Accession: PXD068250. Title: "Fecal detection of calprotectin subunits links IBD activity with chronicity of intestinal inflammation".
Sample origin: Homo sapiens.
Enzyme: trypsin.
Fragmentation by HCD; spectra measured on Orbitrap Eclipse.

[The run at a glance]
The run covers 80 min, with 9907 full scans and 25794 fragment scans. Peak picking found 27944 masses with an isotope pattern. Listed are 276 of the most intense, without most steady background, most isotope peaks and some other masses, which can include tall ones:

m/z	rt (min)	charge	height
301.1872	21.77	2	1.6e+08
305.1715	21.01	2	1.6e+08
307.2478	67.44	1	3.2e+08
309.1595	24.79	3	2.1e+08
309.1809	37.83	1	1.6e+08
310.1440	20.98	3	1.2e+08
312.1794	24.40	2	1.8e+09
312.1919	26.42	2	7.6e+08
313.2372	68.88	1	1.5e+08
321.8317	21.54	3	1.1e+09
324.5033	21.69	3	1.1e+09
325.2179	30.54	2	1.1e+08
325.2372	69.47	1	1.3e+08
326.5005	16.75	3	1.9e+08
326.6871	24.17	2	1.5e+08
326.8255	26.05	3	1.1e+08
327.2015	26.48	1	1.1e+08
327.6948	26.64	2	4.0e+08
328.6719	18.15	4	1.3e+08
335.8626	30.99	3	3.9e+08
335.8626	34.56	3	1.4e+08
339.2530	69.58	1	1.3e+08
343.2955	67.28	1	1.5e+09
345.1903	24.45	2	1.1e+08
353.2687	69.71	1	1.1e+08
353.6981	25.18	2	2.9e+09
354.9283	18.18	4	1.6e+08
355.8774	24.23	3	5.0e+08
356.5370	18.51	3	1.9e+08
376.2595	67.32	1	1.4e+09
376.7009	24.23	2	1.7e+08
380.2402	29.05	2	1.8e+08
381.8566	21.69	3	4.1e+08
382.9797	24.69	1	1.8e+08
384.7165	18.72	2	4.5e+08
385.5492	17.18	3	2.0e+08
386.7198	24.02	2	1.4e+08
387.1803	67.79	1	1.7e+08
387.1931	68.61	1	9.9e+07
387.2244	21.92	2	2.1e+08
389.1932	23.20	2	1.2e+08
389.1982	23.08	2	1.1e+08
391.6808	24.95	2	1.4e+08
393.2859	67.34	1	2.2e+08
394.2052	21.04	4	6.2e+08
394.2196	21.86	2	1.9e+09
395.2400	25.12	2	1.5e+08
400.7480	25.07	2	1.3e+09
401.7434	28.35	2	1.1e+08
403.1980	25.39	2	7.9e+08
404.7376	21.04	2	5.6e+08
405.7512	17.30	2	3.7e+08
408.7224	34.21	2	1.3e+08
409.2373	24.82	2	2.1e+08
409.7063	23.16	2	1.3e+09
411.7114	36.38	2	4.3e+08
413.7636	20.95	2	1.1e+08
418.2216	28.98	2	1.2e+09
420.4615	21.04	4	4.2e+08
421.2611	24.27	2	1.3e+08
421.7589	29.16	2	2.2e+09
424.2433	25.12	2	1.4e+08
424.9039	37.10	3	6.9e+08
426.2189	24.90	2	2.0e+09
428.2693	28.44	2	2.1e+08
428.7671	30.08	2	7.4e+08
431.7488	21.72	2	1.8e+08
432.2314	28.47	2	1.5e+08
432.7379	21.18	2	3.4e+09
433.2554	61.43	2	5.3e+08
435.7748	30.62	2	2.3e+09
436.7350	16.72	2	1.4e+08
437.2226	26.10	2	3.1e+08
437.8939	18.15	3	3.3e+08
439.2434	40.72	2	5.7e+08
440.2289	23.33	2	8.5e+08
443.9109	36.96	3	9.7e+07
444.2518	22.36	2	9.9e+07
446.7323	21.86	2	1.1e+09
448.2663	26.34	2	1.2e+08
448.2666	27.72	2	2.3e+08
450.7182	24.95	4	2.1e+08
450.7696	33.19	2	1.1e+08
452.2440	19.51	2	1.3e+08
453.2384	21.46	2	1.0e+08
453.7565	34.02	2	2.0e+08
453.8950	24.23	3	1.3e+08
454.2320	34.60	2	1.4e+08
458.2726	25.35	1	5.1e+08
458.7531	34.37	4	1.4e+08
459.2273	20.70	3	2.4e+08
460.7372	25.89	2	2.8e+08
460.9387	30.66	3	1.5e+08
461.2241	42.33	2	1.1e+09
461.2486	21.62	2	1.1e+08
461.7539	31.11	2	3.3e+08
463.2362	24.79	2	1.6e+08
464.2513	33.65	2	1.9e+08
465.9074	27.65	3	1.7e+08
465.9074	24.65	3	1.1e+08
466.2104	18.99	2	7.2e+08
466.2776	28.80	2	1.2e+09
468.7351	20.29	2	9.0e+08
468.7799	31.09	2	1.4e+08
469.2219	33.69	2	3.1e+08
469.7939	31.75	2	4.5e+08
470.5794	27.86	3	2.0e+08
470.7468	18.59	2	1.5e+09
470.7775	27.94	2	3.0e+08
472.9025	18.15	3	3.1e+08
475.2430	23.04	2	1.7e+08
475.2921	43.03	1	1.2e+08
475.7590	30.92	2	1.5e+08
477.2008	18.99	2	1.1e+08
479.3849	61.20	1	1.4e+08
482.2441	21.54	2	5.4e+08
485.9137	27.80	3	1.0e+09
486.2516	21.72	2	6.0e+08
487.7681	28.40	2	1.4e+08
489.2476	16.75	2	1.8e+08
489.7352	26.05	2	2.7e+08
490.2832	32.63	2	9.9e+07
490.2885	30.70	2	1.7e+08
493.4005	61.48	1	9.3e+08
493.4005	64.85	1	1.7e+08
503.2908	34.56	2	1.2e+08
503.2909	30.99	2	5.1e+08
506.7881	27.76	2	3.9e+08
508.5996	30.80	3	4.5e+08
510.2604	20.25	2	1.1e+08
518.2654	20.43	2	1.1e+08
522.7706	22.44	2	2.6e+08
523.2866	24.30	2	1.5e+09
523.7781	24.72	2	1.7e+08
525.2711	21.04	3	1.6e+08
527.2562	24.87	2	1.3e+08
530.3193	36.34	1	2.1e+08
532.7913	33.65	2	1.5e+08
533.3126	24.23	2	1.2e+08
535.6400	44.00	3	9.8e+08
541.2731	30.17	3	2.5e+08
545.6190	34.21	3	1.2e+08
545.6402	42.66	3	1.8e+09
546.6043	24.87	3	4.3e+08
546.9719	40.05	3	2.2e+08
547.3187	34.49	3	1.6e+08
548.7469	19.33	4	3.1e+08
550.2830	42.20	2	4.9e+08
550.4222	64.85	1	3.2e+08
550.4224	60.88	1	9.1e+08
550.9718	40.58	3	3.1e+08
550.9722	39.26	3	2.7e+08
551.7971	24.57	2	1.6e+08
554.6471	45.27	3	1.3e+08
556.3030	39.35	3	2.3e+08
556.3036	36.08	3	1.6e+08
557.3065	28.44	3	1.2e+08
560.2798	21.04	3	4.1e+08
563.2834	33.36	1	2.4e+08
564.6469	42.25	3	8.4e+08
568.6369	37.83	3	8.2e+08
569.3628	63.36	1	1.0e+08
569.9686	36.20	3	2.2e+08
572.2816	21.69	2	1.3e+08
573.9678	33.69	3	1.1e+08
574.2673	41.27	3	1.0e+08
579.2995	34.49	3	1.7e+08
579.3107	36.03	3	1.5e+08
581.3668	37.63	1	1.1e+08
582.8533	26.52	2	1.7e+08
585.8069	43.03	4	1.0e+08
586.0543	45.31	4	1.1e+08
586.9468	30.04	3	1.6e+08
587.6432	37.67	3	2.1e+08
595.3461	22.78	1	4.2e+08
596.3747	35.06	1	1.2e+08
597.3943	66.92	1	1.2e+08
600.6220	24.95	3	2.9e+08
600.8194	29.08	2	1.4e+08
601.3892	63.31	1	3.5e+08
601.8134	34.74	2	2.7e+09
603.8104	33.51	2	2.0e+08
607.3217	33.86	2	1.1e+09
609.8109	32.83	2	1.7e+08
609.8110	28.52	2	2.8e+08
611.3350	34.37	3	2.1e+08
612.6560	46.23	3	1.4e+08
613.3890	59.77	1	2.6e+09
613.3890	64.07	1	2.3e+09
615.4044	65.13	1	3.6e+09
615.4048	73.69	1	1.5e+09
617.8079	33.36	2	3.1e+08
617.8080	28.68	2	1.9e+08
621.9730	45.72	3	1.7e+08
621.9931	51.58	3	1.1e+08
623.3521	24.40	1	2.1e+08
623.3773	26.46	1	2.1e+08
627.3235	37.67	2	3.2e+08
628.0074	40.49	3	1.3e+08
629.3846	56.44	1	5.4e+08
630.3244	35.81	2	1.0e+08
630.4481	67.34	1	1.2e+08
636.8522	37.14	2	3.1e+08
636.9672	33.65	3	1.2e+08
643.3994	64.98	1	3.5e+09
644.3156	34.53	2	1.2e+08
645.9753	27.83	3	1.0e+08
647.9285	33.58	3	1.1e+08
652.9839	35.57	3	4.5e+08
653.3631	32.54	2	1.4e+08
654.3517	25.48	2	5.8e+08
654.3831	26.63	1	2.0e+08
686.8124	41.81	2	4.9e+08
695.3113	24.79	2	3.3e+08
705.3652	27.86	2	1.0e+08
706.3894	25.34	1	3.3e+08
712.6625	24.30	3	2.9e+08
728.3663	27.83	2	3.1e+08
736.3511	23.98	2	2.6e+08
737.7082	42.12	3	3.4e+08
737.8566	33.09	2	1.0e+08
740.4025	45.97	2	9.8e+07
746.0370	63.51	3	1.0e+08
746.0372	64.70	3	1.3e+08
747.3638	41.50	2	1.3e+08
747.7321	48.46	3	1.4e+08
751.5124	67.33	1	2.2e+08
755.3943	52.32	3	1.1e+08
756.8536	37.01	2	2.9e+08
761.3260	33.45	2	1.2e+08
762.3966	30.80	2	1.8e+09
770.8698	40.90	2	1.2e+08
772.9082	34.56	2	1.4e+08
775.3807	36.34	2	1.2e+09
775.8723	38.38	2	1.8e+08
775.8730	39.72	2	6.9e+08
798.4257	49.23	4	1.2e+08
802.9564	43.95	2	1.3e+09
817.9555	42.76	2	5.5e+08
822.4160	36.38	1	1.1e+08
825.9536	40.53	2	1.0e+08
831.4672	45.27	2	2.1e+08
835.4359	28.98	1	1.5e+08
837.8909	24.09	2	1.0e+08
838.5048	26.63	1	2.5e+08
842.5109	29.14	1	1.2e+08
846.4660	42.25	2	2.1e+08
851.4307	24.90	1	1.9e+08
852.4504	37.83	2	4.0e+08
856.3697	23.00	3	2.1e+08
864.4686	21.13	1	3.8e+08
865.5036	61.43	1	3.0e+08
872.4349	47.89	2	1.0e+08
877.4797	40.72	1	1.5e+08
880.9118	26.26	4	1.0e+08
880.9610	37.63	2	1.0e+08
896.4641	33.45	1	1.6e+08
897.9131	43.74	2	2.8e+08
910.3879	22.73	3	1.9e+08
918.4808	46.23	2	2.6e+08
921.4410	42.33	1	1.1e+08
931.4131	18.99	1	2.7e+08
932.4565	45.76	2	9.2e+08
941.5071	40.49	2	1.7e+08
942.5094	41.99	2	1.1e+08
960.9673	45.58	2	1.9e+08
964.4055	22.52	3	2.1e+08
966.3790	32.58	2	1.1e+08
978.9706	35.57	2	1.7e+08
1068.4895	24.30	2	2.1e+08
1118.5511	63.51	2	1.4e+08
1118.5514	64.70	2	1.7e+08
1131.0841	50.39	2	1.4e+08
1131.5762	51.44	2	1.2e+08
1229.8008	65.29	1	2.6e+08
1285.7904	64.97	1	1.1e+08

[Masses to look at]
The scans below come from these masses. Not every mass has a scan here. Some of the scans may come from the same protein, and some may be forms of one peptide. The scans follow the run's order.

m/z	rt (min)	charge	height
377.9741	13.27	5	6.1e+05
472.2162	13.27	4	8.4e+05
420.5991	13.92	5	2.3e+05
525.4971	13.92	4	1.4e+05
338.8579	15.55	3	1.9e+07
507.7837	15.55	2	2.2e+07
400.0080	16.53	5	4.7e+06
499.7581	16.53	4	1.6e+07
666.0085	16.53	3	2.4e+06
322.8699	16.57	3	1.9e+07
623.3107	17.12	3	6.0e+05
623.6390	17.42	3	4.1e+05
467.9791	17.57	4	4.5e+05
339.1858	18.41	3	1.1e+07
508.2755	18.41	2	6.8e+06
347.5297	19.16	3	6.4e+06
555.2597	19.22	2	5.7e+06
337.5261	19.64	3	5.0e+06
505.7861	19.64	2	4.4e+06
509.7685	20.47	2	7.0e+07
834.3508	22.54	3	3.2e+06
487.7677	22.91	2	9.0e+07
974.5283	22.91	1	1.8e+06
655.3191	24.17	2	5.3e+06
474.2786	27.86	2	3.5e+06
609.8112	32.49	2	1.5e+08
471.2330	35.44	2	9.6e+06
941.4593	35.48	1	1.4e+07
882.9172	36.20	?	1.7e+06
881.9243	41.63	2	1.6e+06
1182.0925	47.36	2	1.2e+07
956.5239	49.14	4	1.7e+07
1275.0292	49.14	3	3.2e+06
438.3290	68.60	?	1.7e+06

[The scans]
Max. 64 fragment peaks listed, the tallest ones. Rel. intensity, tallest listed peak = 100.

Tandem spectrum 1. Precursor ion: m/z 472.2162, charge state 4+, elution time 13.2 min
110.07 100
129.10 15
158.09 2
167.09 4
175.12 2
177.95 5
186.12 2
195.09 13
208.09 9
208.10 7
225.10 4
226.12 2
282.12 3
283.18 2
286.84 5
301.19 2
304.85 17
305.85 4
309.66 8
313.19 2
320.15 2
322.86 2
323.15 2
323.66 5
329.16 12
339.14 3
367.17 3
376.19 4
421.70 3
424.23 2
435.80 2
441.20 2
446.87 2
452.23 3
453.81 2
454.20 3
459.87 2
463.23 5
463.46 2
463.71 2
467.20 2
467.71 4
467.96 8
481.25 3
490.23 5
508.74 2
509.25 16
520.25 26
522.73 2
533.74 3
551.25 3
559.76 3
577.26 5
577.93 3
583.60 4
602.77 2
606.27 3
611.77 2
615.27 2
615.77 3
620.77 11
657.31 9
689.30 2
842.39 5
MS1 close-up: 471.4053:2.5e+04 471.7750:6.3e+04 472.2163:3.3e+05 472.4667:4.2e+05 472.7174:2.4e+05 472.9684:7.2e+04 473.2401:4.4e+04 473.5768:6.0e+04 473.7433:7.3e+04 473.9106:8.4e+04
Annotated peaks:
175.12	y1 +R
376.19	y4 +GSG
463.23	y5 +S
520.25	y6 +G
657.31	y7 +H
329.16	y7++
842.39	y9 +GQ
421.70	y9++
490.23	y10++ +H
533.74	y11++ +S
577.26	y12++ +S
620.77	y13++ +S
689.30	y14++ +H
459.87	y14+++
583.60	y19+++
195.09	b2 +HG
282.12	b3 +S
339.14	b4 +G
452.23	b5 +L
509.25	b6 +G
323.66	b7++ +H
367.17	b8++ +S
454.20	b10++ +SS
522.73	b11++ +H
551.25	b12++ +G
615.27	b13++ +Q
158.09	y1-NH3
320.15	y7-H2O++
611.77	y13-H2O++
606.27	b13-H2O++
167.09	a2
424.23	a5
481.25	a6
467.71	p-H2O++++
225.10	internal-HS
323.15	internal-HGQ
110.07	imm H
467.96	p-H2O++++ 13C
615.77	b13++ 13C
Rank 1: HGSGLGHSSSHGQHGSGSGR
How sure: very strong, 99%
Also possible: none close

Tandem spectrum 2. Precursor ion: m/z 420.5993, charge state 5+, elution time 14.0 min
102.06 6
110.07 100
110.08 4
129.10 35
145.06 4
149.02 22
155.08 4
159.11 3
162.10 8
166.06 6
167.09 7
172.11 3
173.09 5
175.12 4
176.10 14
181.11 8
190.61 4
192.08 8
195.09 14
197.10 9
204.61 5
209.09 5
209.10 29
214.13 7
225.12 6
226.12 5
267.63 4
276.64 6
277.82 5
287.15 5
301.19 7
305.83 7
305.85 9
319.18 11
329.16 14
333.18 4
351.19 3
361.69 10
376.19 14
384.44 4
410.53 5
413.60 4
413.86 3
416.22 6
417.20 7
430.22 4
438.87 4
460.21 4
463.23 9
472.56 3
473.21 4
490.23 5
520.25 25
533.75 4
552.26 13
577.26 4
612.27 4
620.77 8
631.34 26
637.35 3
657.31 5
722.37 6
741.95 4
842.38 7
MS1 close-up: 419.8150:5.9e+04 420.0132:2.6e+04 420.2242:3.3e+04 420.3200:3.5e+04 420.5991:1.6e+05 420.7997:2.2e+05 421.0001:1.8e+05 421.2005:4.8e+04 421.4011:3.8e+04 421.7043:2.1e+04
Relative to scan 1, this peptide measures about 213.12 Da heavier. Shared peaks include scan 1's y6, y7, y7++, y9, y10++, y11++, y12++ and y13++. Moved by the same mass, divided by the ion's charge: that scan's b4 to 552.26 (b6 here), b6 to 722.37 (b8 here), b7++ to 430.22 (b9++ here).
Annotated peaks:
175.12	y1 +R
376.19	y4 +GSG
463.23	y5 +S
520.25	y6 +G
657.31	y7 +H
329.16	y7++
842.38	y9 +GQ
490.23	y10++ +H
533.75	y11++ +S
577.26	y12++ +S
620.77	y13++ +S
214.13	b2 +GR
351.19	b3 +H
176.10	b3++
204.61	b4++ +G
552.26	b6 +SG
276.64	b6++
333.18	b7++ +L
722.37	b8 +G
361.69	b8++
430.22	b9++ +H
287.15	b9+++
438.87	b14+++
612.27	y13-NH3++
197.10	b2-NH3
167.09	b3-H2O++
267.63	b6-H2O++
417.20	p-NH3^5
145.06	internal-GS
195.09	internal-HG
460.21	internal-HGQH
110.07	imm H
Rank 1: GRHGSGLGHSSSHGQHGSGSGR
How sure: very strong, 99%
Also possible: none close

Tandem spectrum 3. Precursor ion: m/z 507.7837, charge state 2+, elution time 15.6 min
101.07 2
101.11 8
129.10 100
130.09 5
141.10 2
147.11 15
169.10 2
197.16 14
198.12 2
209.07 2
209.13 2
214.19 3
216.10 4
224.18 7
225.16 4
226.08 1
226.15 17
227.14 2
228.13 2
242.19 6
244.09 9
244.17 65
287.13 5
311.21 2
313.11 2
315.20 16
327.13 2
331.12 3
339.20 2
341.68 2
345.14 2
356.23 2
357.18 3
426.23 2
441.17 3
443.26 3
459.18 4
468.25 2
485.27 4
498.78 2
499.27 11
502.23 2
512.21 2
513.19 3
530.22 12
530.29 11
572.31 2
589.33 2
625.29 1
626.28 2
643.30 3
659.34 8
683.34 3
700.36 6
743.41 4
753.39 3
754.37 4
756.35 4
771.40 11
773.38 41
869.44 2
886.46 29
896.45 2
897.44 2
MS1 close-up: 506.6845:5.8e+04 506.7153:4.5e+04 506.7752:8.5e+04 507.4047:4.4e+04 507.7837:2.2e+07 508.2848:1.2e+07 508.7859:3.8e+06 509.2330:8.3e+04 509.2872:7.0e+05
Annotated peaks:
147.11	y1 +K
244.17	y2 +P
315.20	y3 +A
443.26	y4 +Q
530.29	y5 +S
659.34	y6 +E
773.38	y7 +N
886.46	y8 +L
242.19	b2 +KL
356.23	b3 +N
485.27	b4 +E
572.31	b5 +S
700.36	b6 +Q
771.40	b7 +A
129.10	y1-H2O
130.09	y1-NH3
226.15	y2-H2O
227.14	y2-NH3
426.23	y4-NH3
756.35	y7-NH3
869.44	y8-NH3
224.18	b2-H2O
225.16	b2-NH3
339.20	b3-NH3
468.25	b4-NH3
683.34	b6-NH3
341.68	b6-H2O++
753.39	b7-H2O
754.37	b7-NH3
101.11	a1
214.19	a2
743.41	a7
498.78	p-H2O++
499.27	p-NH3++
141.10	internal-AP-CO
169.10	internal-AP
216.10	internal-SQ
226.08	internal-NE-H2O
228.13	internal-LN
244.09	internal-NE
287.13	internal-SQA
313.11	internal-NES-H2O
327.13	internal-ESQ-H2O
331.12	internal-NES
345.14	internal-ESQ
357.18	internal-LNE
459.18	internal-NESQ
101.07	imm Q
Rank 1: KLNESQAPK
How sure: very strong, 99%
Also possible: none close

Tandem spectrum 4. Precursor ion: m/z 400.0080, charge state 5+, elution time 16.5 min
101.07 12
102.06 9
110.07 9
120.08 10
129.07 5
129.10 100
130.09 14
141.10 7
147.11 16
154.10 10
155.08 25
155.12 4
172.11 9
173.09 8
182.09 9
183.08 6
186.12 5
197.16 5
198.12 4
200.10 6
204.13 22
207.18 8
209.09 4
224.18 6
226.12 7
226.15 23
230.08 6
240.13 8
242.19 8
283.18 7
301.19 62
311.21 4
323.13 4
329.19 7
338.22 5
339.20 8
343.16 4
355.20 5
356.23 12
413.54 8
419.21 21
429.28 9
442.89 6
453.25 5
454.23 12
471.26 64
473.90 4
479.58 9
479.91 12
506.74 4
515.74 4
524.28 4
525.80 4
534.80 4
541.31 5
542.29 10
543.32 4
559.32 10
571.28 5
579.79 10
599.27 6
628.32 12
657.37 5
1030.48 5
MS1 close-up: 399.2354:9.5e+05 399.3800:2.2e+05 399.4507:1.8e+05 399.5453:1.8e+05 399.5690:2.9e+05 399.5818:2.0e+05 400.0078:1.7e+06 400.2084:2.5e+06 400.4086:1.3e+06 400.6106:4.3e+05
Annotated peaks:
147.11	y1 +K
204.13	y2 +G
301.19	y3 +P
429.28	y4 +K
543.32	y5 +N
657.37	y6 +N
329.19	y6++
1030.48	y9 +EED
515.74	y9++
579.79	y10++ +K
628.32	y11++ +P
419.21	y11+++
442.89	y12+++ +A
242.19	b2 +KL
356.23	b3 +N
471.26	b4 +D
542.29	b5 +A
129.10	y1-H2O
130.09	y1-NH3
186.12	y2-H2O
283.18	y3-H2O
506.74	y9-H2O++
571.28	y10-NH3++
224.18	b2-H2O
338.22	b3-H2O
339.20	b3-NH3
453.25	b4-H2O
454.23	b4-NH3
524.28	b5-H2O
155.08	internal-PG
172.11	internal-AQ-CO
200.10	internal-AQ
226.15	internal-PK
230.08	internal-ND
343.16	internal-LND
355.20	internal-PKE
599.27	internal-PKEED
101.07	imm Q
102.06	imm E
Rank 1: KLNDAQAPKEEDNNKPGK
How sure: very strong, 99%
Also possible: none close

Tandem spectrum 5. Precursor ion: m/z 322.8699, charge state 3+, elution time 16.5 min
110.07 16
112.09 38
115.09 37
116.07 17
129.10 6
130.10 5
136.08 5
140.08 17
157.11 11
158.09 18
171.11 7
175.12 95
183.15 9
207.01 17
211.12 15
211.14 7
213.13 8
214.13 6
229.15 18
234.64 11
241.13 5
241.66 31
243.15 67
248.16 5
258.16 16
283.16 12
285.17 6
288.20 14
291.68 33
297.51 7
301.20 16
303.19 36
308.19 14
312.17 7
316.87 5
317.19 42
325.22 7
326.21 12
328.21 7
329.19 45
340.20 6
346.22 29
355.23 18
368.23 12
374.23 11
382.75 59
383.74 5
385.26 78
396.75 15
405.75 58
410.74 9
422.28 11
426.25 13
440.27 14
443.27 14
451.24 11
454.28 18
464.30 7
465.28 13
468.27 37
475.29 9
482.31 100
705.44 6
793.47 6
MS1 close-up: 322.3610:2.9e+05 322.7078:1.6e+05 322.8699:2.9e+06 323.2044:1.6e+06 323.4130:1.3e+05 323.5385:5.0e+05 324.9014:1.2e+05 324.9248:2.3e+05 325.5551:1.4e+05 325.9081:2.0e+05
Annotated peaks:
175.12	y1 +R
288.20	y2 +L
385.26	y3 +P
482.31	y4 +P
241.66	y4++
355.23	y6++ +AR
405.75	y7++ +T
258.16	b2 +RT
329.19	b3 +A
243.15	b4++ +R
291.68	b5++ +P
340.20	b6++ +P
396.75	b7++ +L
157.11	y1-H2O
158.09	y1-NH3
368.23	y3-NH3
464.30	y4-H2O
465.28	y4-NH3
793.47	y7-NH3
241.13	b2-NH3
312.17	b3-NH3
468.27	b4-NH3
234.64	b4-NH3++
283.16	b5-NH3++
301.20	a3
316.87	p-H2O+++
317.19	p-NH3+++
183.15	internal-PL-CO
211.14	internal-PL
308.19	internal-PPL
426.25	internal-TARP
112.09	imm R-NH3
Rank 1: RTARPPLR
How sure: very strong, 99%
Also possible: none close

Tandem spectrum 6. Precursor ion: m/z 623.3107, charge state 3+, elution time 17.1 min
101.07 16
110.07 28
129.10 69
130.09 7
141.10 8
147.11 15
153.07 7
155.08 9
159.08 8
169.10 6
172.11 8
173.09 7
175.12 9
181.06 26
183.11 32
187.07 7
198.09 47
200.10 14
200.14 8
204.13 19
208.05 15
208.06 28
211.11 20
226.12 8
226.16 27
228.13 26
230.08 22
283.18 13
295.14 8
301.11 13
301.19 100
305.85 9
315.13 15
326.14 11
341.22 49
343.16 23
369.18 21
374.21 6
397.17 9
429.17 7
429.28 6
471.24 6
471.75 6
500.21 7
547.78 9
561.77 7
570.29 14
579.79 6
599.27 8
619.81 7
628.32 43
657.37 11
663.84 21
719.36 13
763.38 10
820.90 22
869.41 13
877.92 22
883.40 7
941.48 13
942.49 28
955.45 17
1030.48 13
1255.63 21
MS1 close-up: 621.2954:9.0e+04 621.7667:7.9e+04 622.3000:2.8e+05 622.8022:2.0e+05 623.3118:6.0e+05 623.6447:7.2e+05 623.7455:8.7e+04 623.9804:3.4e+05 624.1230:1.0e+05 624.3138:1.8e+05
Compared with scan 4, the neutral mass is about 128.09 Da lighter. Shared peaks include that scan's y1, y2, y3, y4, y6, y9, y10++ and y11++. Shifted by that mass: scan 4's b3 to 228.13 (b2 here), b4 to 343.16 (b3 here).
Annotated peaks:
147.11	y1 +K
204.13	y2 +G
301.19	y3 +P
429.28	y4 +K
657.37	y6 +NN
1030.48	y9 +EED
579.79	y10++ +K
1255.63	y11 +P
628.32	y11++
663.84	y12++ +A
763.38	y14++ +AQ
820.90	y15++ +D
877.92	y16++ +N
228.13	b2 +LN
343.16	b3 +D
129.10	y1-H2O
130.09	y1-NH3
283.18	y3-H2O
619.81	y11-NH3++
719.36	y13-NH3++
869.41	y16-NH3++
211.11	b2-NH3
326.14	b3-NH3
397.17	b4-NH3
200.14	a2
141.10	internal-AP-CO
155.08	internal-PG
159.08	internal-DA-CO
169.10	internal-AP
172.11	internal-AQ-CO
187.07	internal-DA
200.10	internal-AQ
226.16	internal-PK
230.08	internal-ND
301.11	internal-NDA
315.13	internal-DAQ
429.17	internal-NDAQ
599.27	internal-PKEED
101.07	imm Q
Rank 1: LNDAQAPKEEDNNKPGK
How sure: very strong, 99%
Also possible: none close

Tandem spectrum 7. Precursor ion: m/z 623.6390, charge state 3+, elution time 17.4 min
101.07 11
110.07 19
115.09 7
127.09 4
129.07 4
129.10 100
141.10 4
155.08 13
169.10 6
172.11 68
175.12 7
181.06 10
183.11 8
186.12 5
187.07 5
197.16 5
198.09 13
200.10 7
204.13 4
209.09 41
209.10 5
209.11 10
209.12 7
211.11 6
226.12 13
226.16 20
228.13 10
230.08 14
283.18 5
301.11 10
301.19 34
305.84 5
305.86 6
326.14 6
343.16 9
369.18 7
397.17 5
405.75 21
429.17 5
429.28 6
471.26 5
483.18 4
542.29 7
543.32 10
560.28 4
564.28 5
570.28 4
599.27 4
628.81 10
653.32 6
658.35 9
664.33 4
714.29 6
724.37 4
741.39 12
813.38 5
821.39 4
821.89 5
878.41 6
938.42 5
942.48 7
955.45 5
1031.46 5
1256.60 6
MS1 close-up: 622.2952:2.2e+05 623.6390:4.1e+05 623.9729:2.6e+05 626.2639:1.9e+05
Compared with scan 6, the neutral mass is about 0.98 Da heavier. The peaks in common include scan 6's b2, b3, y2, y3 and y4. Moved by the same mass, divided by the ion's charge: scan 6's y6 to 658.35, y9 to 1031.46, y11 to 1256.60, y11++ to 628.81, y12++ to 664.33.
Annotated peaks:
204.13	y2 +GK
301.19	y3 +P
429.28	y4 +K
543.32	y5 +N
658.35	y6 +N[+0.9840]
1031.46	y9 +EED
1256.60	y11 +PK
628.81	y11++
664.33	y12++ +A
821.39	y15++ +DAQ
878.41	y16++ +N
228.13	b2 +LN
343.16	b3 +D
129.10	y1-H2O
186.12	y2-H2O
283.18	y3-H2O
211.11	b2-NH3
326.14	b3-NH3
397.17	b4-NH3
101.07	imm Q
821.89	y15++ 13C
Rank 1: LNDAQAPKEEDN[+0.9840]NKPGK
How sure: strong, 90%
Also possible: LNDAQAPKEEDNN[+0.9840]KPGK, very weak, 10%

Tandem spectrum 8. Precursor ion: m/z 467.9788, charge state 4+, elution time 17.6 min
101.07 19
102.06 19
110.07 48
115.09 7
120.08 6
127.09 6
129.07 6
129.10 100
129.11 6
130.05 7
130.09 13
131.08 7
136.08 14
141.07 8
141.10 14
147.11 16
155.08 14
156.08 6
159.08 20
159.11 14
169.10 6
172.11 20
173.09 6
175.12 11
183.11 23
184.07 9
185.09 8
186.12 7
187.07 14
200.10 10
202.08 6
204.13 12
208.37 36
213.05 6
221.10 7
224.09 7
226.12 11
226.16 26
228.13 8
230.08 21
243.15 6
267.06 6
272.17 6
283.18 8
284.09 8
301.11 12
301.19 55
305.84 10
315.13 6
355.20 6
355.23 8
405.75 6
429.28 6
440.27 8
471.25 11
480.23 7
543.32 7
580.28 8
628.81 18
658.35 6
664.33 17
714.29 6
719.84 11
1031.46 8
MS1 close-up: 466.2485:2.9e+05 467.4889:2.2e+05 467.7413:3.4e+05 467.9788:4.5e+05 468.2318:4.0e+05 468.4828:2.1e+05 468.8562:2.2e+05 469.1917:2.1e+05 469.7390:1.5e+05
Same neutral mass as scan 7, at another charge and at about the same time. Recurring here: scan 7's y2, y3, y4, y5, y6, y9, y11++ and y12++.
Annotated peaks:
147.11	y1 +K
204.13	y2 +G
301.19	y3 +P
429.28	y4 +K
543.32	y5 +N
272.17	y5++
658.35	y6 +N[+0.9840]
1031.46	y9 +EED
580.28	y10++ +K
628.81	y11++ +P
664.33	y12++ +A
228.13	b2 +LN
129.10	y1-H2O
130.09	y1-NH3
186.12	y2-H2O
283.18	y3-H2O
719.84	y13-NH3++
301.11	internal-NDA
315.13	internal-DAQ
355.20	internal-PKE
714.29	internal-PKEEDN[+0.9840]
101.07	imm Q
102.06	imm E
Rank 1: LNDAQAPKEEDN[+0.9840]NKPGK
How sure: strong, 95%
Also possible: none close

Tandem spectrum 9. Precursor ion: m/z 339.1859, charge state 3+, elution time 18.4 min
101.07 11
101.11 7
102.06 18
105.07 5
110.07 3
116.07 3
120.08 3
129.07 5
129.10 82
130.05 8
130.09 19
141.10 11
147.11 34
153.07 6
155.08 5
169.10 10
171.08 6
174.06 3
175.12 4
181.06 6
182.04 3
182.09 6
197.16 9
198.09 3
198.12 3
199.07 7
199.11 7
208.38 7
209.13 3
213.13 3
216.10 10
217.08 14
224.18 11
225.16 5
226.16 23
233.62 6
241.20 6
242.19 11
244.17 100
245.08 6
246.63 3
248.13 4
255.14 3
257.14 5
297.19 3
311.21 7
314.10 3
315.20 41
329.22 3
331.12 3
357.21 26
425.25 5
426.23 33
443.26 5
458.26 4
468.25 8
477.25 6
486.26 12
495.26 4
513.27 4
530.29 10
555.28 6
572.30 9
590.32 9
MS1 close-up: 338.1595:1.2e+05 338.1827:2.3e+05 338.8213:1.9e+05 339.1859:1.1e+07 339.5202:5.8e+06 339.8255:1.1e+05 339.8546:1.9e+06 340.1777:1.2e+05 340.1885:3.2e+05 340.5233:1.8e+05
Relative to scan 3, the neutral mass is about 0.98 Da heavier. The peaks in common include that scan's b2, y1, y2, y3, y4 and y5. Moved by the same mass: scan 3's b3 to 357.21, b4 to 486.26.
Annotated peaks:
147.11	y1 +K
244.17	y2 +P
315.20	y3 +A
443.26	y4 +Q
530.29	y5 +S
242.19	b2 +KL
357.21	b3 +N[+0.9840]
486.26	b4 +E
129.10	y1-H2O
130.09	y1-NH3
226.16	y2-H2O
297.19	y3-H2O
425.25	y4-H2O
426.23	y4-NH3
513.27	y5-NH3
257.14	y5-NH3++
224.18	b2-H2O
225.16	b2-NH3
468.25	b4-H2O
555.28	b5-H2O
101.11	a1
329.22	a3
458.26	a4
141.10	internal-AP-CO
169.10	internal-AP
198.09	internal-SQ-H2O
199.07	internal-ES-H2O
216.10	internal-SQ
217.08	internal-ES
245.08	internal-N[+0.9840]E
101.07	imm Q
102.06	imm E
Rank 1: KLN[+0.9840]ESQAPK
How sure: very strong, 99%
Also possible: none close

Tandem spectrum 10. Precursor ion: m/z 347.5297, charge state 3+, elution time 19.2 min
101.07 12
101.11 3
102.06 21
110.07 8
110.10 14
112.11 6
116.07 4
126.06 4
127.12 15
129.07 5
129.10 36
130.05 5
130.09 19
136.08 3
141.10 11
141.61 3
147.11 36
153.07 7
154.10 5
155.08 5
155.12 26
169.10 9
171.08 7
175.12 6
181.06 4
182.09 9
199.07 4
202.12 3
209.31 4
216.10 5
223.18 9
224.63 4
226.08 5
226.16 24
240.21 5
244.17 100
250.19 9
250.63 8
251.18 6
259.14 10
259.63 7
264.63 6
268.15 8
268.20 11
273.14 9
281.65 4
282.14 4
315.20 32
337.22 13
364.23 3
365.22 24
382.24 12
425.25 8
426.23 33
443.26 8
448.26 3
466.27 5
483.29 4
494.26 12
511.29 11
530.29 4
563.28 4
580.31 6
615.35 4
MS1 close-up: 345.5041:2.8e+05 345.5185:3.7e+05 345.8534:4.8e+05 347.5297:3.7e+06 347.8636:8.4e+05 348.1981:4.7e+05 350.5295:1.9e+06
Against scan 3, the neutral mass is about 26.01 Da heavier. Recurring here: that scan's y1, y2, y3, y4 and y5. Shifted by that mass: scan 3's b2 to 268.20, b3 to 382.24, b4 to 511.29.
Annotated peaks:
147.11	y1 +K
244.17	y2 +P
315.20	y3 +A
443.26	y4 +Q
530.29	y5 +S
155.12	b1 +[+26.0157]-K
268.20	b2 +L
382.24	b3 +N
511.29	b4 +E
129.10	y1-H2O
130.09	y1-NH3
226.16	y2-H2O
425.25	y4-H2O
426.23	y4-NH3
250.19	b2-H2O
251.18	b2-NH3
364.23	b3-H2O
365.22	b3-NH3
494.26	b4-NH3
580.31	b5-H2O
127.12	a1
240.21	a2
483.29	a4
141.10	internal-AP-CO
169.10	internal-AP
216.10	internal-SQ
101.07	imm Q
101.11	imm K
102.06	imm E
Rank 1: [+26.0157]-KLNESQAPK
How sure: strong, 90%
Also possible: none close

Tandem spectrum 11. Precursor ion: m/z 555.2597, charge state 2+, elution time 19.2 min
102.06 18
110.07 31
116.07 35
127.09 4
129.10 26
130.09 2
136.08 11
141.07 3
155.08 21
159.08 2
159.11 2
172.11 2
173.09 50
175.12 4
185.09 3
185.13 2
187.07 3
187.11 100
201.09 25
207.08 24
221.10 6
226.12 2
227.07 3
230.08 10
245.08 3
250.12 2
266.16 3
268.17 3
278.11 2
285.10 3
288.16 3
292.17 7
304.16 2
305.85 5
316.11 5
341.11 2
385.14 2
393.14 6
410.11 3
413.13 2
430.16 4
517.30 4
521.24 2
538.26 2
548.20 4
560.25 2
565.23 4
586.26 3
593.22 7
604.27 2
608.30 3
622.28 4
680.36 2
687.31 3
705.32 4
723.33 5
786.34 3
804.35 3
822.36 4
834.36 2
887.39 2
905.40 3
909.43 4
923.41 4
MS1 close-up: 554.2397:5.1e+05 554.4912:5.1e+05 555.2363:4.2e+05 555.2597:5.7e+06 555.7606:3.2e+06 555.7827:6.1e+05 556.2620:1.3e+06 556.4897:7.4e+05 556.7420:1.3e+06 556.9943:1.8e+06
Annotated peaks:
187.11	y2 +PA
288.16	y3 +T
517.30	y5 +KT
680.36	y6 +Y
909.43	y8 +DN
201.09	b2 +AE
316.11	b3 +D
430.16	b4 +N
593.22	b5 +Y
822.36	b7 +KT
923.41	b8 +T
413.13	b4-NH3
804.35	b7-H2O
905.40	b8-H2O
173.09	a2
565.23	a5
227.07	internal-ED-H2O
230.08	internal-DN
245.08	internal-ED
250.12	internal-NY-CO
278.11	internal-NY
292.17	internal-YK
393.14	internal-DNY
521.24	internal-DNYK
102.06	imm E
136.08	imm Y
Rank 1: AEDNYKTTPA
How sure: very strong, 99%
Also possible: none close

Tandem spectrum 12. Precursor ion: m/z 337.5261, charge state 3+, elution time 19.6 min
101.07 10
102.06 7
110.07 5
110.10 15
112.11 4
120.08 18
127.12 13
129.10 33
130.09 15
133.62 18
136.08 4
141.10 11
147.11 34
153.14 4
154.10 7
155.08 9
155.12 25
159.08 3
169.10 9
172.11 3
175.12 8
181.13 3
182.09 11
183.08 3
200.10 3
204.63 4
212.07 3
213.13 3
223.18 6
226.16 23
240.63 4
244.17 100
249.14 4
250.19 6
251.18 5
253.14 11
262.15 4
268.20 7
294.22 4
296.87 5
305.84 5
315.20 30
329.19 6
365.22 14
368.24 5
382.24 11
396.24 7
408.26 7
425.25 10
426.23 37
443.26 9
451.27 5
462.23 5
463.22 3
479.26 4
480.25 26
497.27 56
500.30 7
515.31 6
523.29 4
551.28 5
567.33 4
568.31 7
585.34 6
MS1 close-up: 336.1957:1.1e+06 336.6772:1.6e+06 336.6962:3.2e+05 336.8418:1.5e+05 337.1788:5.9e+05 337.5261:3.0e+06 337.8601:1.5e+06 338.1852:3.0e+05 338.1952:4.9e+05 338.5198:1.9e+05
Annotated peaks:
147.11	y1 +K
244.17	y2 +P
315.20	y3 +A
443.26	y4 +Q
155.12	b1 +[+26.0157]-K
268.20	b2 +L
382.24	b3 +N
497.27	b4 +D
249.14	b4++
568.31	b5 +A
129.10	y1-H2O
130.09	y1-NH3
226.16	y2-H2O
425.25	y4-H2O
426.23	y4-NH3
250.19	b2-H2O
251.18	b2-NH3
365.22	b3-NH3
479.26	b4-H2O
480.25	b4-NH3
240.63	b4-NH3++
551.28	b5-NH3
127.12	a1
141.10	internal-AP-CO
169.10	internal-AP
172.11	internal-AQ-CO
200.10	internal-AQ
101.07	imm Q
Rank 1: [+26.0157]-KLNDAQAPK
How sure: strong, 90%
Also possible: none close

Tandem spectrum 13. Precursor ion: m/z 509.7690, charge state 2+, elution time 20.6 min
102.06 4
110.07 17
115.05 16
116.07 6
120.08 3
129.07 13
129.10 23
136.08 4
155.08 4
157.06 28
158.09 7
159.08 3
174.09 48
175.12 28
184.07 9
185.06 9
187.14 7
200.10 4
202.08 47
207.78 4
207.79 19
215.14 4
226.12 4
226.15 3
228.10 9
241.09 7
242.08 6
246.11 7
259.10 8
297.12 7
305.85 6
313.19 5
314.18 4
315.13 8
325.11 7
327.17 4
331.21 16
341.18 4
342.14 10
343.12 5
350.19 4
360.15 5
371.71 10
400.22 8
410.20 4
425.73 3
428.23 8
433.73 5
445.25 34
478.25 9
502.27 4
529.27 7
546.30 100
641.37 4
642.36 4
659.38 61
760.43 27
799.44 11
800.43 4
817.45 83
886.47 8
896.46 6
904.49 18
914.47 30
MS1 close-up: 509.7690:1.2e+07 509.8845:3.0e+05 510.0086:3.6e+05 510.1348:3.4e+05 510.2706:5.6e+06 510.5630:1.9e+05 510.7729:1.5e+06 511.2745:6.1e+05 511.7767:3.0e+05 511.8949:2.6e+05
Annotated peaks:
175.12	y1 +R
331.21	y3 +GV
445.25	y4 +N
546.30	y5 +T
659.38	y6 +L
760.43	y7 +T
817.45	y8 +G
904.49	y9 +S
202.08	b2 +NS
259.10	b3 +G
360.15	b4 +T
158.09	y1-NH3
314.18	y3-NH3
428.23	y4-NH3
529.27	y5-NH3
641.37	y6-H2O
642.36	y6-NH3
371.71	y7-H2O++
799.44	y8-H2O
800.43	y8-NH3
400.22	y8-H2O++
886.47	y9-H2O
184.07	b2-H2O
185.06	b2-NH3
241.09	b3-H2O
242.08	b3-NH3
342.14	b4-H2O
343.12	b4-NH3
174.09	a2
159.08	internal-GT
187.14	internal-TL-CO
215.14	internal-TL
228.10	internal-SGT-H2O
246.11	internal-SGT
Rank 1: NSGTLTNGVR
How sure: very strong, 99%
Also possible: none close

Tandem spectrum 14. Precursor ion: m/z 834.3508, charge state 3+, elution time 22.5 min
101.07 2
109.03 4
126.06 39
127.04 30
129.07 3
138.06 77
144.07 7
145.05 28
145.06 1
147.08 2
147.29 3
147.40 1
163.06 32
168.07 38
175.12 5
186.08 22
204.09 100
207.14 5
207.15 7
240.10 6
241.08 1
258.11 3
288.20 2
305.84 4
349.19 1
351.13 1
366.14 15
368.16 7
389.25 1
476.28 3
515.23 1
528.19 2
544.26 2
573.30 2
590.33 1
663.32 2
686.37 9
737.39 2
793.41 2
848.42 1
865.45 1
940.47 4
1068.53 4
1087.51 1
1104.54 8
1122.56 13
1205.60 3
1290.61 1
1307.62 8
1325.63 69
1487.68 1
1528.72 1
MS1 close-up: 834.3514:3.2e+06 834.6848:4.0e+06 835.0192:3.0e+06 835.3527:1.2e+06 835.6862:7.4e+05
Annotated peaks:
175.12	y1 +R
288.20	y2 +I
389.25	y3 +T
476.28	y4 +S
590.33	y5 +N
737.39	y6 +F
865.45	y7 +Q
258.11	b2 +EQ
573.30	y5-NH3
848.42	y7-NH3
240.10	b2-H2O
241.08	b2-NH3
368.16	b3-H2O
515.23	b4-H2O
138.06	ox HexNAc fragment
144.07	ox HexNAc fragment
168.07	ox HexNAc-2H2O
186.08	ox HexNAc-H2O
204.09	ox HexNAc
366.14	ox HexHexNAc
528.19	ox Hex2HexNAc
663.32	Y1++
1122.56	Y0
1325.63	Y1
1528.72	Y2
101.07	imm Q
Rank 1: EQQFN[+1378.4757]STIR
How sure: strong, 90%
Also possible: none close

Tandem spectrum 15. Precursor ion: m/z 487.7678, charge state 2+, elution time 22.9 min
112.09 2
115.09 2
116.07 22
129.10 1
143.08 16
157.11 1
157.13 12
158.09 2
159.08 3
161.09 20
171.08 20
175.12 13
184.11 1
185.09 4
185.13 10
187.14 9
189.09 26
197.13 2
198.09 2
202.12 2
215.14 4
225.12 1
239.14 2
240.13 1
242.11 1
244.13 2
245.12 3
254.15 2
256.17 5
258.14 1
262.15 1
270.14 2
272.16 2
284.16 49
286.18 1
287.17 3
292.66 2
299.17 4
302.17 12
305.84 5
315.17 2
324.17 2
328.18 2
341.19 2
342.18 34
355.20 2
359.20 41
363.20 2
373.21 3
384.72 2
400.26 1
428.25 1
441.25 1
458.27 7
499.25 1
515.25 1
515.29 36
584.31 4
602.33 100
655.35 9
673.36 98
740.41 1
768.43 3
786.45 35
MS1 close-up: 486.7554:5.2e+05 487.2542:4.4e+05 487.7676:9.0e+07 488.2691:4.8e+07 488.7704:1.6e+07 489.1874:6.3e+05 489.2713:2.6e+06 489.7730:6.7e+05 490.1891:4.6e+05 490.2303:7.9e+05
Annotated peaks:
175.12	y1 +R
262.15	y2 +S
359.20	y3 +P
458.27	y4 +V
515.29	y5 +G
602.33	y6 +S
673.36	y7 +A
786.45	y8 +L
189.09	b2 +ST
302.17	b3 +L
373.21	b4 +A
157.11	y1-H2O
158.09	y1-NH3
245.12	y2-NH3
341.19	y3-H2O
342.18	y3-NH3
441.25	y4-NH3
584.31	y6-H2O
292.66	y6-H2O++
655.35	y7-H2O
328.18	y7-H2O++
768.43	y8-H2O
384.72	y8-H2O++
171.08	b2-H2O
284.16	b3-H2O
355.20	b4-H2O
499.25	b6-H2O
161.09	a2
157.13	internal-LA-CO
159.08	internal-AS
185.09	internal-PS
185.13	internal-LA
187.14	internal-TL-CO
197.13	internal-VP
215.14	internal-TL
244.13	internal-SGV
254.15	internal-GVP
272.16	internal-LAS
286.18	internal-TLA
315.17	internal-ASGV
112.09	imm R-NH3
Rank 1: STLASGVPSR
How sure: very strong, 99%
Also possible: none close

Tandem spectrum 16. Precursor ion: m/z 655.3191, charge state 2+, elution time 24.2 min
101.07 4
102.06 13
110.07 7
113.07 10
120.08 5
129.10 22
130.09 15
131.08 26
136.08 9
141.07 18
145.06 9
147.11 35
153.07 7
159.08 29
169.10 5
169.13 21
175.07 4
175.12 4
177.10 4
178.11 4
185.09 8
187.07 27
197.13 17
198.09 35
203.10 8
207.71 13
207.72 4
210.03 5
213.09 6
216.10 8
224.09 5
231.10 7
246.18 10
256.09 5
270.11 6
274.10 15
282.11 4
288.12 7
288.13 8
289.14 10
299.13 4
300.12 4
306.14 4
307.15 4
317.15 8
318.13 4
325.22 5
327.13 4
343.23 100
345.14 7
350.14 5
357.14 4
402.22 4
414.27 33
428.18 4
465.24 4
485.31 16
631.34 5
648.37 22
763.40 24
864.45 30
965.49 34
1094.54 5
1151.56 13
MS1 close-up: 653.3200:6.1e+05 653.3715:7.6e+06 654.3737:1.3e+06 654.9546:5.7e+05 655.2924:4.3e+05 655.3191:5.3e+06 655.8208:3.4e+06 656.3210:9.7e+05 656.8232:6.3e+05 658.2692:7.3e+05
Annotated peaks: none made
Rank 1: none found

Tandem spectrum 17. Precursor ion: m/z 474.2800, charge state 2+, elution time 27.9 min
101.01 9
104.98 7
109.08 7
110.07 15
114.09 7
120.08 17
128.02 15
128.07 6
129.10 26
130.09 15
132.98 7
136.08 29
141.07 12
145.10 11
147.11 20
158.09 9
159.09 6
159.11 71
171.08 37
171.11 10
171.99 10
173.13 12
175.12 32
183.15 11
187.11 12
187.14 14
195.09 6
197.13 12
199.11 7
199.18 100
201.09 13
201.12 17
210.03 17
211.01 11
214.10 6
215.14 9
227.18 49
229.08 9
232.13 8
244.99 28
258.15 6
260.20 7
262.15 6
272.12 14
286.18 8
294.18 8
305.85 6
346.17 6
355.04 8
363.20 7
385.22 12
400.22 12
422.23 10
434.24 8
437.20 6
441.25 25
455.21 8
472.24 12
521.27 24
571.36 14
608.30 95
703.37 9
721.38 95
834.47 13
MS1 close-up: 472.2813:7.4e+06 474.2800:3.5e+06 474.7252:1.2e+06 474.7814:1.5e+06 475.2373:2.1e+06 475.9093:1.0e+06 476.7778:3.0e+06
Annotated peaks:
147.11	y1 +K
260.20	y2 +L
834.47	y7
215.14	b2 +IT
129.10	y1-H2O
130.09	y1-NH3
197.13	b2-H2O
187.14	a2
Rank 1: ITSLC[+57.0215]LLK
How sure: very weak, 20%
Also possible: TSLKLQEK via the M+1 peak, very weak, 20%

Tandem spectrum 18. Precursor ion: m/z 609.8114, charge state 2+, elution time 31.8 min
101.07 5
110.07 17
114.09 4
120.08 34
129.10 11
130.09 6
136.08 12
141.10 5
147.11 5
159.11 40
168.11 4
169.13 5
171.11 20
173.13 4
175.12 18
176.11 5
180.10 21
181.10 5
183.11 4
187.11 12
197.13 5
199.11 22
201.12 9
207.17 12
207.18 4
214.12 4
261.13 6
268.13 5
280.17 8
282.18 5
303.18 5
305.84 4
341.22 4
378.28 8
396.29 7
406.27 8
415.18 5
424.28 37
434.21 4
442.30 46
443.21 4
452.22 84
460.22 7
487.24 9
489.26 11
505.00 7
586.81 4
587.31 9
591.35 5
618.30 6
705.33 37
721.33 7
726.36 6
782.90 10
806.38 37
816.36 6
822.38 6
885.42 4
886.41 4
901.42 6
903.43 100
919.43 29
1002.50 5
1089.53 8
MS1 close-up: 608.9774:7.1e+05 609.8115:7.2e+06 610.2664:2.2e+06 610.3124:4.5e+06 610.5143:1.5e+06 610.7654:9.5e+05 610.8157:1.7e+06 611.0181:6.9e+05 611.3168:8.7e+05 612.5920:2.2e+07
Annotated peaks: none made
Rank 1: unknown

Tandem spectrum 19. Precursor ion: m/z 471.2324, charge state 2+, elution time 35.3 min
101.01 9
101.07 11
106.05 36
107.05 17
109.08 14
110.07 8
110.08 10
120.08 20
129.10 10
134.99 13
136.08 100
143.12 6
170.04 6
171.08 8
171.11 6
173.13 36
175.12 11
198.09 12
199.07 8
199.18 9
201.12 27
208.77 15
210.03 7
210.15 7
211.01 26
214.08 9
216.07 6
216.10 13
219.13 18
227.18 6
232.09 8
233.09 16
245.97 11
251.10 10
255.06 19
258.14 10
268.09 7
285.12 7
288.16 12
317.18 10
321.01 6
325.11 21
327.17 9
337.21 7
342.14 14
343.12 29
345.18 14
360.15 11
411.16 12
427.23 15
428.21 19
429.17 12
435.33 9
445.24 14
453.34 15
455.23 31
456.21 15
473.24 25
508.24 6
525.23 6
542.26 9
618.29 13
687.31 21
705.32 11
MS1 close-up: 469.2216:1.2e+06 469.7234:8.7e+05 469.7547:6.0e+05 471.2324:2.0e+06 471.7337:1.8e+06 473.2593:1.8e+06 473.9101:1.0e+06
Annotated peaks:
106.05	y1 +S
219.13	y2 +L
216.10	b2 +QS
360.15	b4 +SG
473.24	b5 +L
201.12	y2-H2O
288.16	y3-H2O
198.09	b2-H2O
199.07	b2-NH3
285.12	b3-H2O
342.14	b4-H2O
343.12	b4-NH3
455.23	b5-H2O
456.21	b5-NH3
618.29	b6-H2O
705.32	b7-H2O
101.07	a1
445.24	a5
143.12	internal-GL-CO
171.11	internal-GL
214.08	internal-SSG-H2O
232.09	internal-SSG
233.09	internal-YS-H2O
251.10	internal-YS
258.14	internal-SGL
345.18	internal-SSGL
136.08	imm Y
Rank 1: QSSGLYSLS
How sure: very strong, 99%
Also possible: none close

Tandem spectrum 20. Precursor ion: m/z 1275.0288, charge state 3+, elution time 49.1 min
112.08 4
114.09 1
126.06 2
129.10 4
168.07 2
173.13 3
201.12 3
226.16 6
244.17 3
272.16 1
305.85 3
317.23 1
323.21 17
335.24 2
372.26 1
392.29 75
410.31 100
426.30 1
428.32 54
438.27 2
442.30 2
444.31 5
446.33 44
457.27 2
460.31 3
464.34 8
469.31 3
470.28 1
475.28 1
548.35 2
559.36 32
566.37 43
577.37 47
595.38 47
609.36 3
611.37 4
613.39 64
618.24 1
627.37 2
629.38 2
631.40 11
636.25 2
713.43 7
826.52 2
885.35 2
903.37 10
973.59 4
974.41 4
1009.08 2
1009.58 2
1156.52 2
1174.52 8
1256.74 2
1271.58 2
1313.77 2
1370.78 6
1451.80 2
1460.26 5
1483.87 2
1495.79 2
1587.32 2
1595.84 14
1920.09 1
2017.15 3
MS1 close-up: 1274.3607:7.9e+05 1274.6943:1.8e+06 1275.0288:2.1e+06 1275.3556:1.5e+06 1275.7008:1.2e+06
Annotated peaks:
244.17	y2 +PK
372.26	y3 +K
469.31	y4 +P
566.37	y5 +P
713.43	y6 +F
826.52	y7 +I
973.59	y8 +F
1256.74	y11 +PSV
1313.77	y12 +G
1370.78	y13 +G
1483.87	y14 +L
129.10	y1-H2O
226.16	y2-H2O
629.38	b11-H2O++
Rank 1: RIEPRIPKPSTPPGSSC[+57.0215]PPGN[+0.9840]ILGGPSVFIFPPKPK
How sure: moderate, 80%
Also possible: RIEPRIPKPSTPPGSSC[+57.0215]PPGNILGGPSVFIFPPKPK via the M+1 peak, very weak, 10%

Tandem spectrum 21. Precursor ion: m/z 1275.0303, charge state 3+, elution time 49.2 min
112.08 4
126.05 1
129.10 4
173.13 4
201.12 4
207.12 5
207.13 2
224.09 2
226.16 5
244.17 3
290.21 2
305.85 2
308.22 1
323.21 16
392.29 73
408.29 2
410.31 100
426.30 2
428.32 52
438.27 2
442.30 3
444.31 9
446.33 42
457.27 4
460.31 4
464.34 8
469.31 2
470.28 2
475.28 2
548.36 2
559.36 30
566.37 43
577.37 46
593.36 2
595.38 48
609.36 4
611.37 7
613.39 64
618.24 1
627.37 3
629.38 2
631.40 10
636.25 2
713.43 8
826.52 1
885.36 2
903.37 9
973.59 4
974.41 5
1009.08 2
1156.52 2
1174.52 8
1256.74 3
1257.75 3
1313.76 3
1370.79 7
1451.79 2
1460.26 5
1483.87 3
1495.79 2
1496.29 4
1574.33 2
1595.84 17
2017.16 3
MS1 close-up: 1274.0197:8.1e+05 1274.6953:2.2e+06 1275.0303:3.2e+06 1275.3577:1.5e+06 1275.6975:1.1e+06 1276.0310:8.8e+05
Annotated peaks:
244.17	y2 +PK
469.31	y4 +PK
566.37	y5 +P
713.43	y6 +F
826.52	y7 +I
973.59	y8 +F
1256.74	y11 +PSV
1313.76	y12 +G
1370.79	y13 +G
1483.87	y14 +L
129.10	y1-H2O
226.16	y2-H2O
1257.75	b11-H2O
Rank 1: RIEPRIPKPSTPPGSSC[+57.0215]PPGN[+0.9840]ILGGPSVFIFPPKPK
How sure: strong, 85%
Also possible: RIEPRIPKPSTPPGSSC[+57.0215]PPGNILGGPSVFIFPPKPK via the M+1 peak, very weak, 5%

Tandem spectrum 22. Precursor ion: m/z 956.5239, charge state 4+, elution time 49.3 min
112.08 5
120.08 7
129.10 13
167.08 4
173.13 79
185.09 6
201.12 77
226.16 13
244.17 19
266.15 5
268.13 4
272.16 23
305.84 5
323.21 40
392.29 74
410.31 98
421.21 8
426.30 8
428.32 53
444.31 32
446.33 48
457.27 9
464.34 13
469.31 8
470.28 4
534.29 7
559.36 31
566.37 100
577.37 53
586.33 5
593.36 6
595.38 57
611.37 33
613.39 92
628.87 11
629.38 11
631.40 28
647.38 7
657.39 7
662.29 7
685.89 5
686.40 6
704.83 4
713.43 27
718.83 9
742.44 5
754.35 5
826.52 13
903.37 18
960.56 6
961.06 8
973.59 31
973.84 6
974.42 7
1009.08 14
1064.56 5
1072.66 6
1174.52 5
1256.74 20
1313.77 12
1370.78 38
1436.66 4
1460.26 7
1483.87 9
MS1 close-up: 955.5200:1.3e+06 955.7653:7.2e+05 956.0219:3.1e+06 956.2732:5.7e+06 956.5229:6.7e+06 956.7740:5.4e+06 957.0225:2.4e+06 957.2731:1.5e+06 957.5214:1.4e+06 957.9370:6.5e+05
The same neutral mass as scan 21, at another charge and at about the same time. The peaks in common include scan 21's y5, y6, y7, y8, y11, y12, y13 and y14.
Annotated peaks:
244.17	y2 +PK
469.31	y4 +PK
566.37	y5 +P
713.43	y6 +F
826.52	y7 +I
973.59	y8 +F
1072.66	y9 +V
1256.74	y11 +PS
628.87	y11++
1313.77	y12 +G
657.39	y12++
1370.78	y13 +G
685.89	y13++
1483.87	y14 +L
742.44	y14++
129.10	y1-H2O
226.16	y2-H2O
629.38	b11-H2O++
323.21	internal-PKP
470.28	internal-FPPK
120.08	imm F
686.40	y13++ 13C
Rank 1: RIEPRIPKPSTPPGSSC[+57.0215]PPGN[+0.9840]ILGGPSVFIFPPKPK
How sure: strong, 85%
Also possible: RIEPRIPKPSTPPGSSC[+57.0215]PPGNILGGPSVFIFPPKPK via the M+1 peak, very weak, 5%

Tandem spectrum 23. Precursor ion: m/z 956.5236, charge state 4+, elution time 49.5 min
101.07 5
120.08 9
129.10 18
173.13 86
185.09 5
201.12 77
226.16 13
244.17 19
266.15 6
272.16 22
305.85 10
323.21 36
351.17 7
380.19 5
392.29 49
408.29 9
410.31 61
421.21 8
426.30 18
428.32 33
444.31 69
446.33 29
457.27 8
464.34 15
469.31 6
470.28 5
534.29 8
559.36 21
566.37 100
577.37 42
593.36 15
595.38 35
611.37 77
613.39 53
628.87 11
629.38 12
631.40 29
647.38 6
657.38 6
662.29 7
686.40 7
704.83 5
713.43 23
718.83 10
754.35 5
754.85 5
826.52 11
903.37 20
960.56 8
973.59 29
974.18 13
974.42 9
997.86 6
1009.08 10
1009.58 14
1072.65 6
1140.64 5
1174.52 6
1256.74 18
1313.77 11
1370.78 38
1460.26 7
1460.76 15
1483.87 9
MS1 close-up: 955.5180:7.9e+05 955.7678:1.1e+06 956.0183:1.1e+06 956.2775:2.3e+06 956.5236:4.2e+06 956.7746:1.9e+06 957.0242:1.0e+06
Same precursor as scan 22 and at about the same time. Recurring here: that scan's y8, y9, y11, y11++, y12, y12++, y13 and y14.
Annotated peaks:
244.17	y2 +PK
469.31	y4 +PK
566.37	y5 +P
713.43	y6 +F
826.52	y7 +I
973.59	y8 +F
1072.65	y9 +V
1256.74	y11 +PS
628.87	y11++
1313.77	y12 +G
657.38	y12++
1370.78	y13 +G
1483.87	y14 +L
129.10	y1-H2O
226.16	y2-H2O
629.38	b11-H2O++
323.21	internal-PKP
470.28	internal-FPPK
120.08	imm F
Rank 1: RIEPRIPKPSTPPGSSC[+57.0215]PPGN[+0.9840]ILGGPSVFIFPPKPK
How sure: strong, 85%
Also possible: RIEPRIPKPSTPPGSSC[+57.0215]PPGNILGGPSVFIFPPKPK via the M+1 peak, very weak, 5%

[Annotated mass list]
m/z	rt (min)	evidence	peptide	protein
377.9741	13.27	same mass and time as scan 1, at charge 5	HGSGLGHSSSHGQHGSGSGR	HRNR, a contaminant
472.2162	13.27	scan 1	HGSGLGHSSSHGQHGSGSGR	HRNR, a contaminant
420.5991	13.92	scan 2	GRHGSGLGHSSSHGQHGSGSGR	HRNR, a contaminant
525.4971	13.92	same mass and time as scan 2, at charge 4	GRHGSGLGHSSSHGQHGSGSGR	HRNR, a contaminant
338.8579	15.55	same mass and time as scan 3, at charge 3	KLNESQAPK	spa of Staphylococcus aureus, a contaminant
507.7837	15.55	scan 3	KLNESQAPK	spa of Staphylococcus aureus, a contaminant
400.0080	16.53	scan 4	KLNDAQAPKEEDNNKPGK	spa of Staphylococcus aureus, a contaminant
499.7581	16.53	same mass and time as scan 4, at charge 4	KLNDAQAPKEEDNNKPGK	spa of Staphylococcus aureus, a contaminant
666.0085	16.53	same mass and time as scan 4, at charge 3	KLNDAQAPKEEDNNKPGK	spa of Staphylococcus aureus, a contaminant
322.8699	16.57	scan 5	RTARPPLR	-
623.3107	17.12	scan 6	LNDAQAPKEEDNNKPGK	spa of Staphylococcus aureus, a contaminant
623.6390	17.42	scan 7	LNDAQAPKEEDN[+0.9840]NKPGK (site uncertain)	spa of Staphylococcus aureus, a contaminant
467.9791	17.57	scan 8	LNDAQAPKEEDN[+0.9840]NKPGK	spa of Staphylococcus aureus, a contaminant
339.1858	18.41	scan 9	KLN[+0.9840]ESQAPK	spa of Staphylococcus aureus, a contaminant
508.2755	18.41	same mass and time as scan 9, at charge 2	KLN[+0.9840]ESQAPK	spa of Staphylococcus aureus, a contaminant
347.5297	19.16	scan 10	[+26.0157]-KLNESQAPK	spa of Staphylococcus aureus, a contaminant
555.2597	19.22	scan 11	AEDNYKTTPA	-
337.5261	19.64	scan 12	[+26.0157]-KLNDAQAPK	spa of Staphylococcus aureus, a contaminant
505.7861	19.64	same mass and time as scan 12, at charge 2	[+26.0157]-KLNDAQAPK	spa of Staphylococcus aureus, a contaminant
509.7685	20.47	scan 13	NSGTLTNGVR	-
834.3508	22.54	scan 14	EQQFN[+1378.4757]STIR	-
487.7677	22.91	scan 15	STLASGVPSR	-
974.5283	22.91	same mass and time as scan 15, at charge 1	STLASGVPSR	-
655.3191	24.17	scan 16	unlabelled	-
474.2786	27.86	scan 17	ITSLC[+57.0215]LLK (only a guess)	-
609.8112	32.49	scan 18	unlabelled	-
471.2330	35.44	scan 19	QSSGLYSLS	-
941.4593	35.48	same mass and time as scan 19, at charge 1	QSSGLYSLS	-
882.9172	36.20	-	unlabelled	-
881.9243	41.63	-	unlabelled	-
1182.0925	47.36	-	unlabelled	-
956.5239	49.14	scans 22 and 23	RIEPRIPKPSTPPGSSC[+57.0215]PPGN[+0.9840]ILGGPSVFIFPPKPK	-
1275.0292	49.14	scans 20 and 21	RIEPRIPKPSTPPGSSC[+57.0215]PPGN[+0.9840]ILGGPSVFIFPPKPK	-
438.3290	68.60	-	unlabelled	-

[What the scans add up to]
- Scans 1 and 2: 2 peptides of Hornerin (HRNR, Q86YZ3), a common contaminant. These scans cover residues 1246-1267 of its 2850 residues.
- Scans 3, 4, 6, 7, 8, 9, 10 and 12: 4 peptides of Immunoglobulin G-binding protein A (spa, P38507, Staphylococcus aureus), a common contaminant. These scans cover residues 145-153, 261-269 and 319-336 of its 508 residues.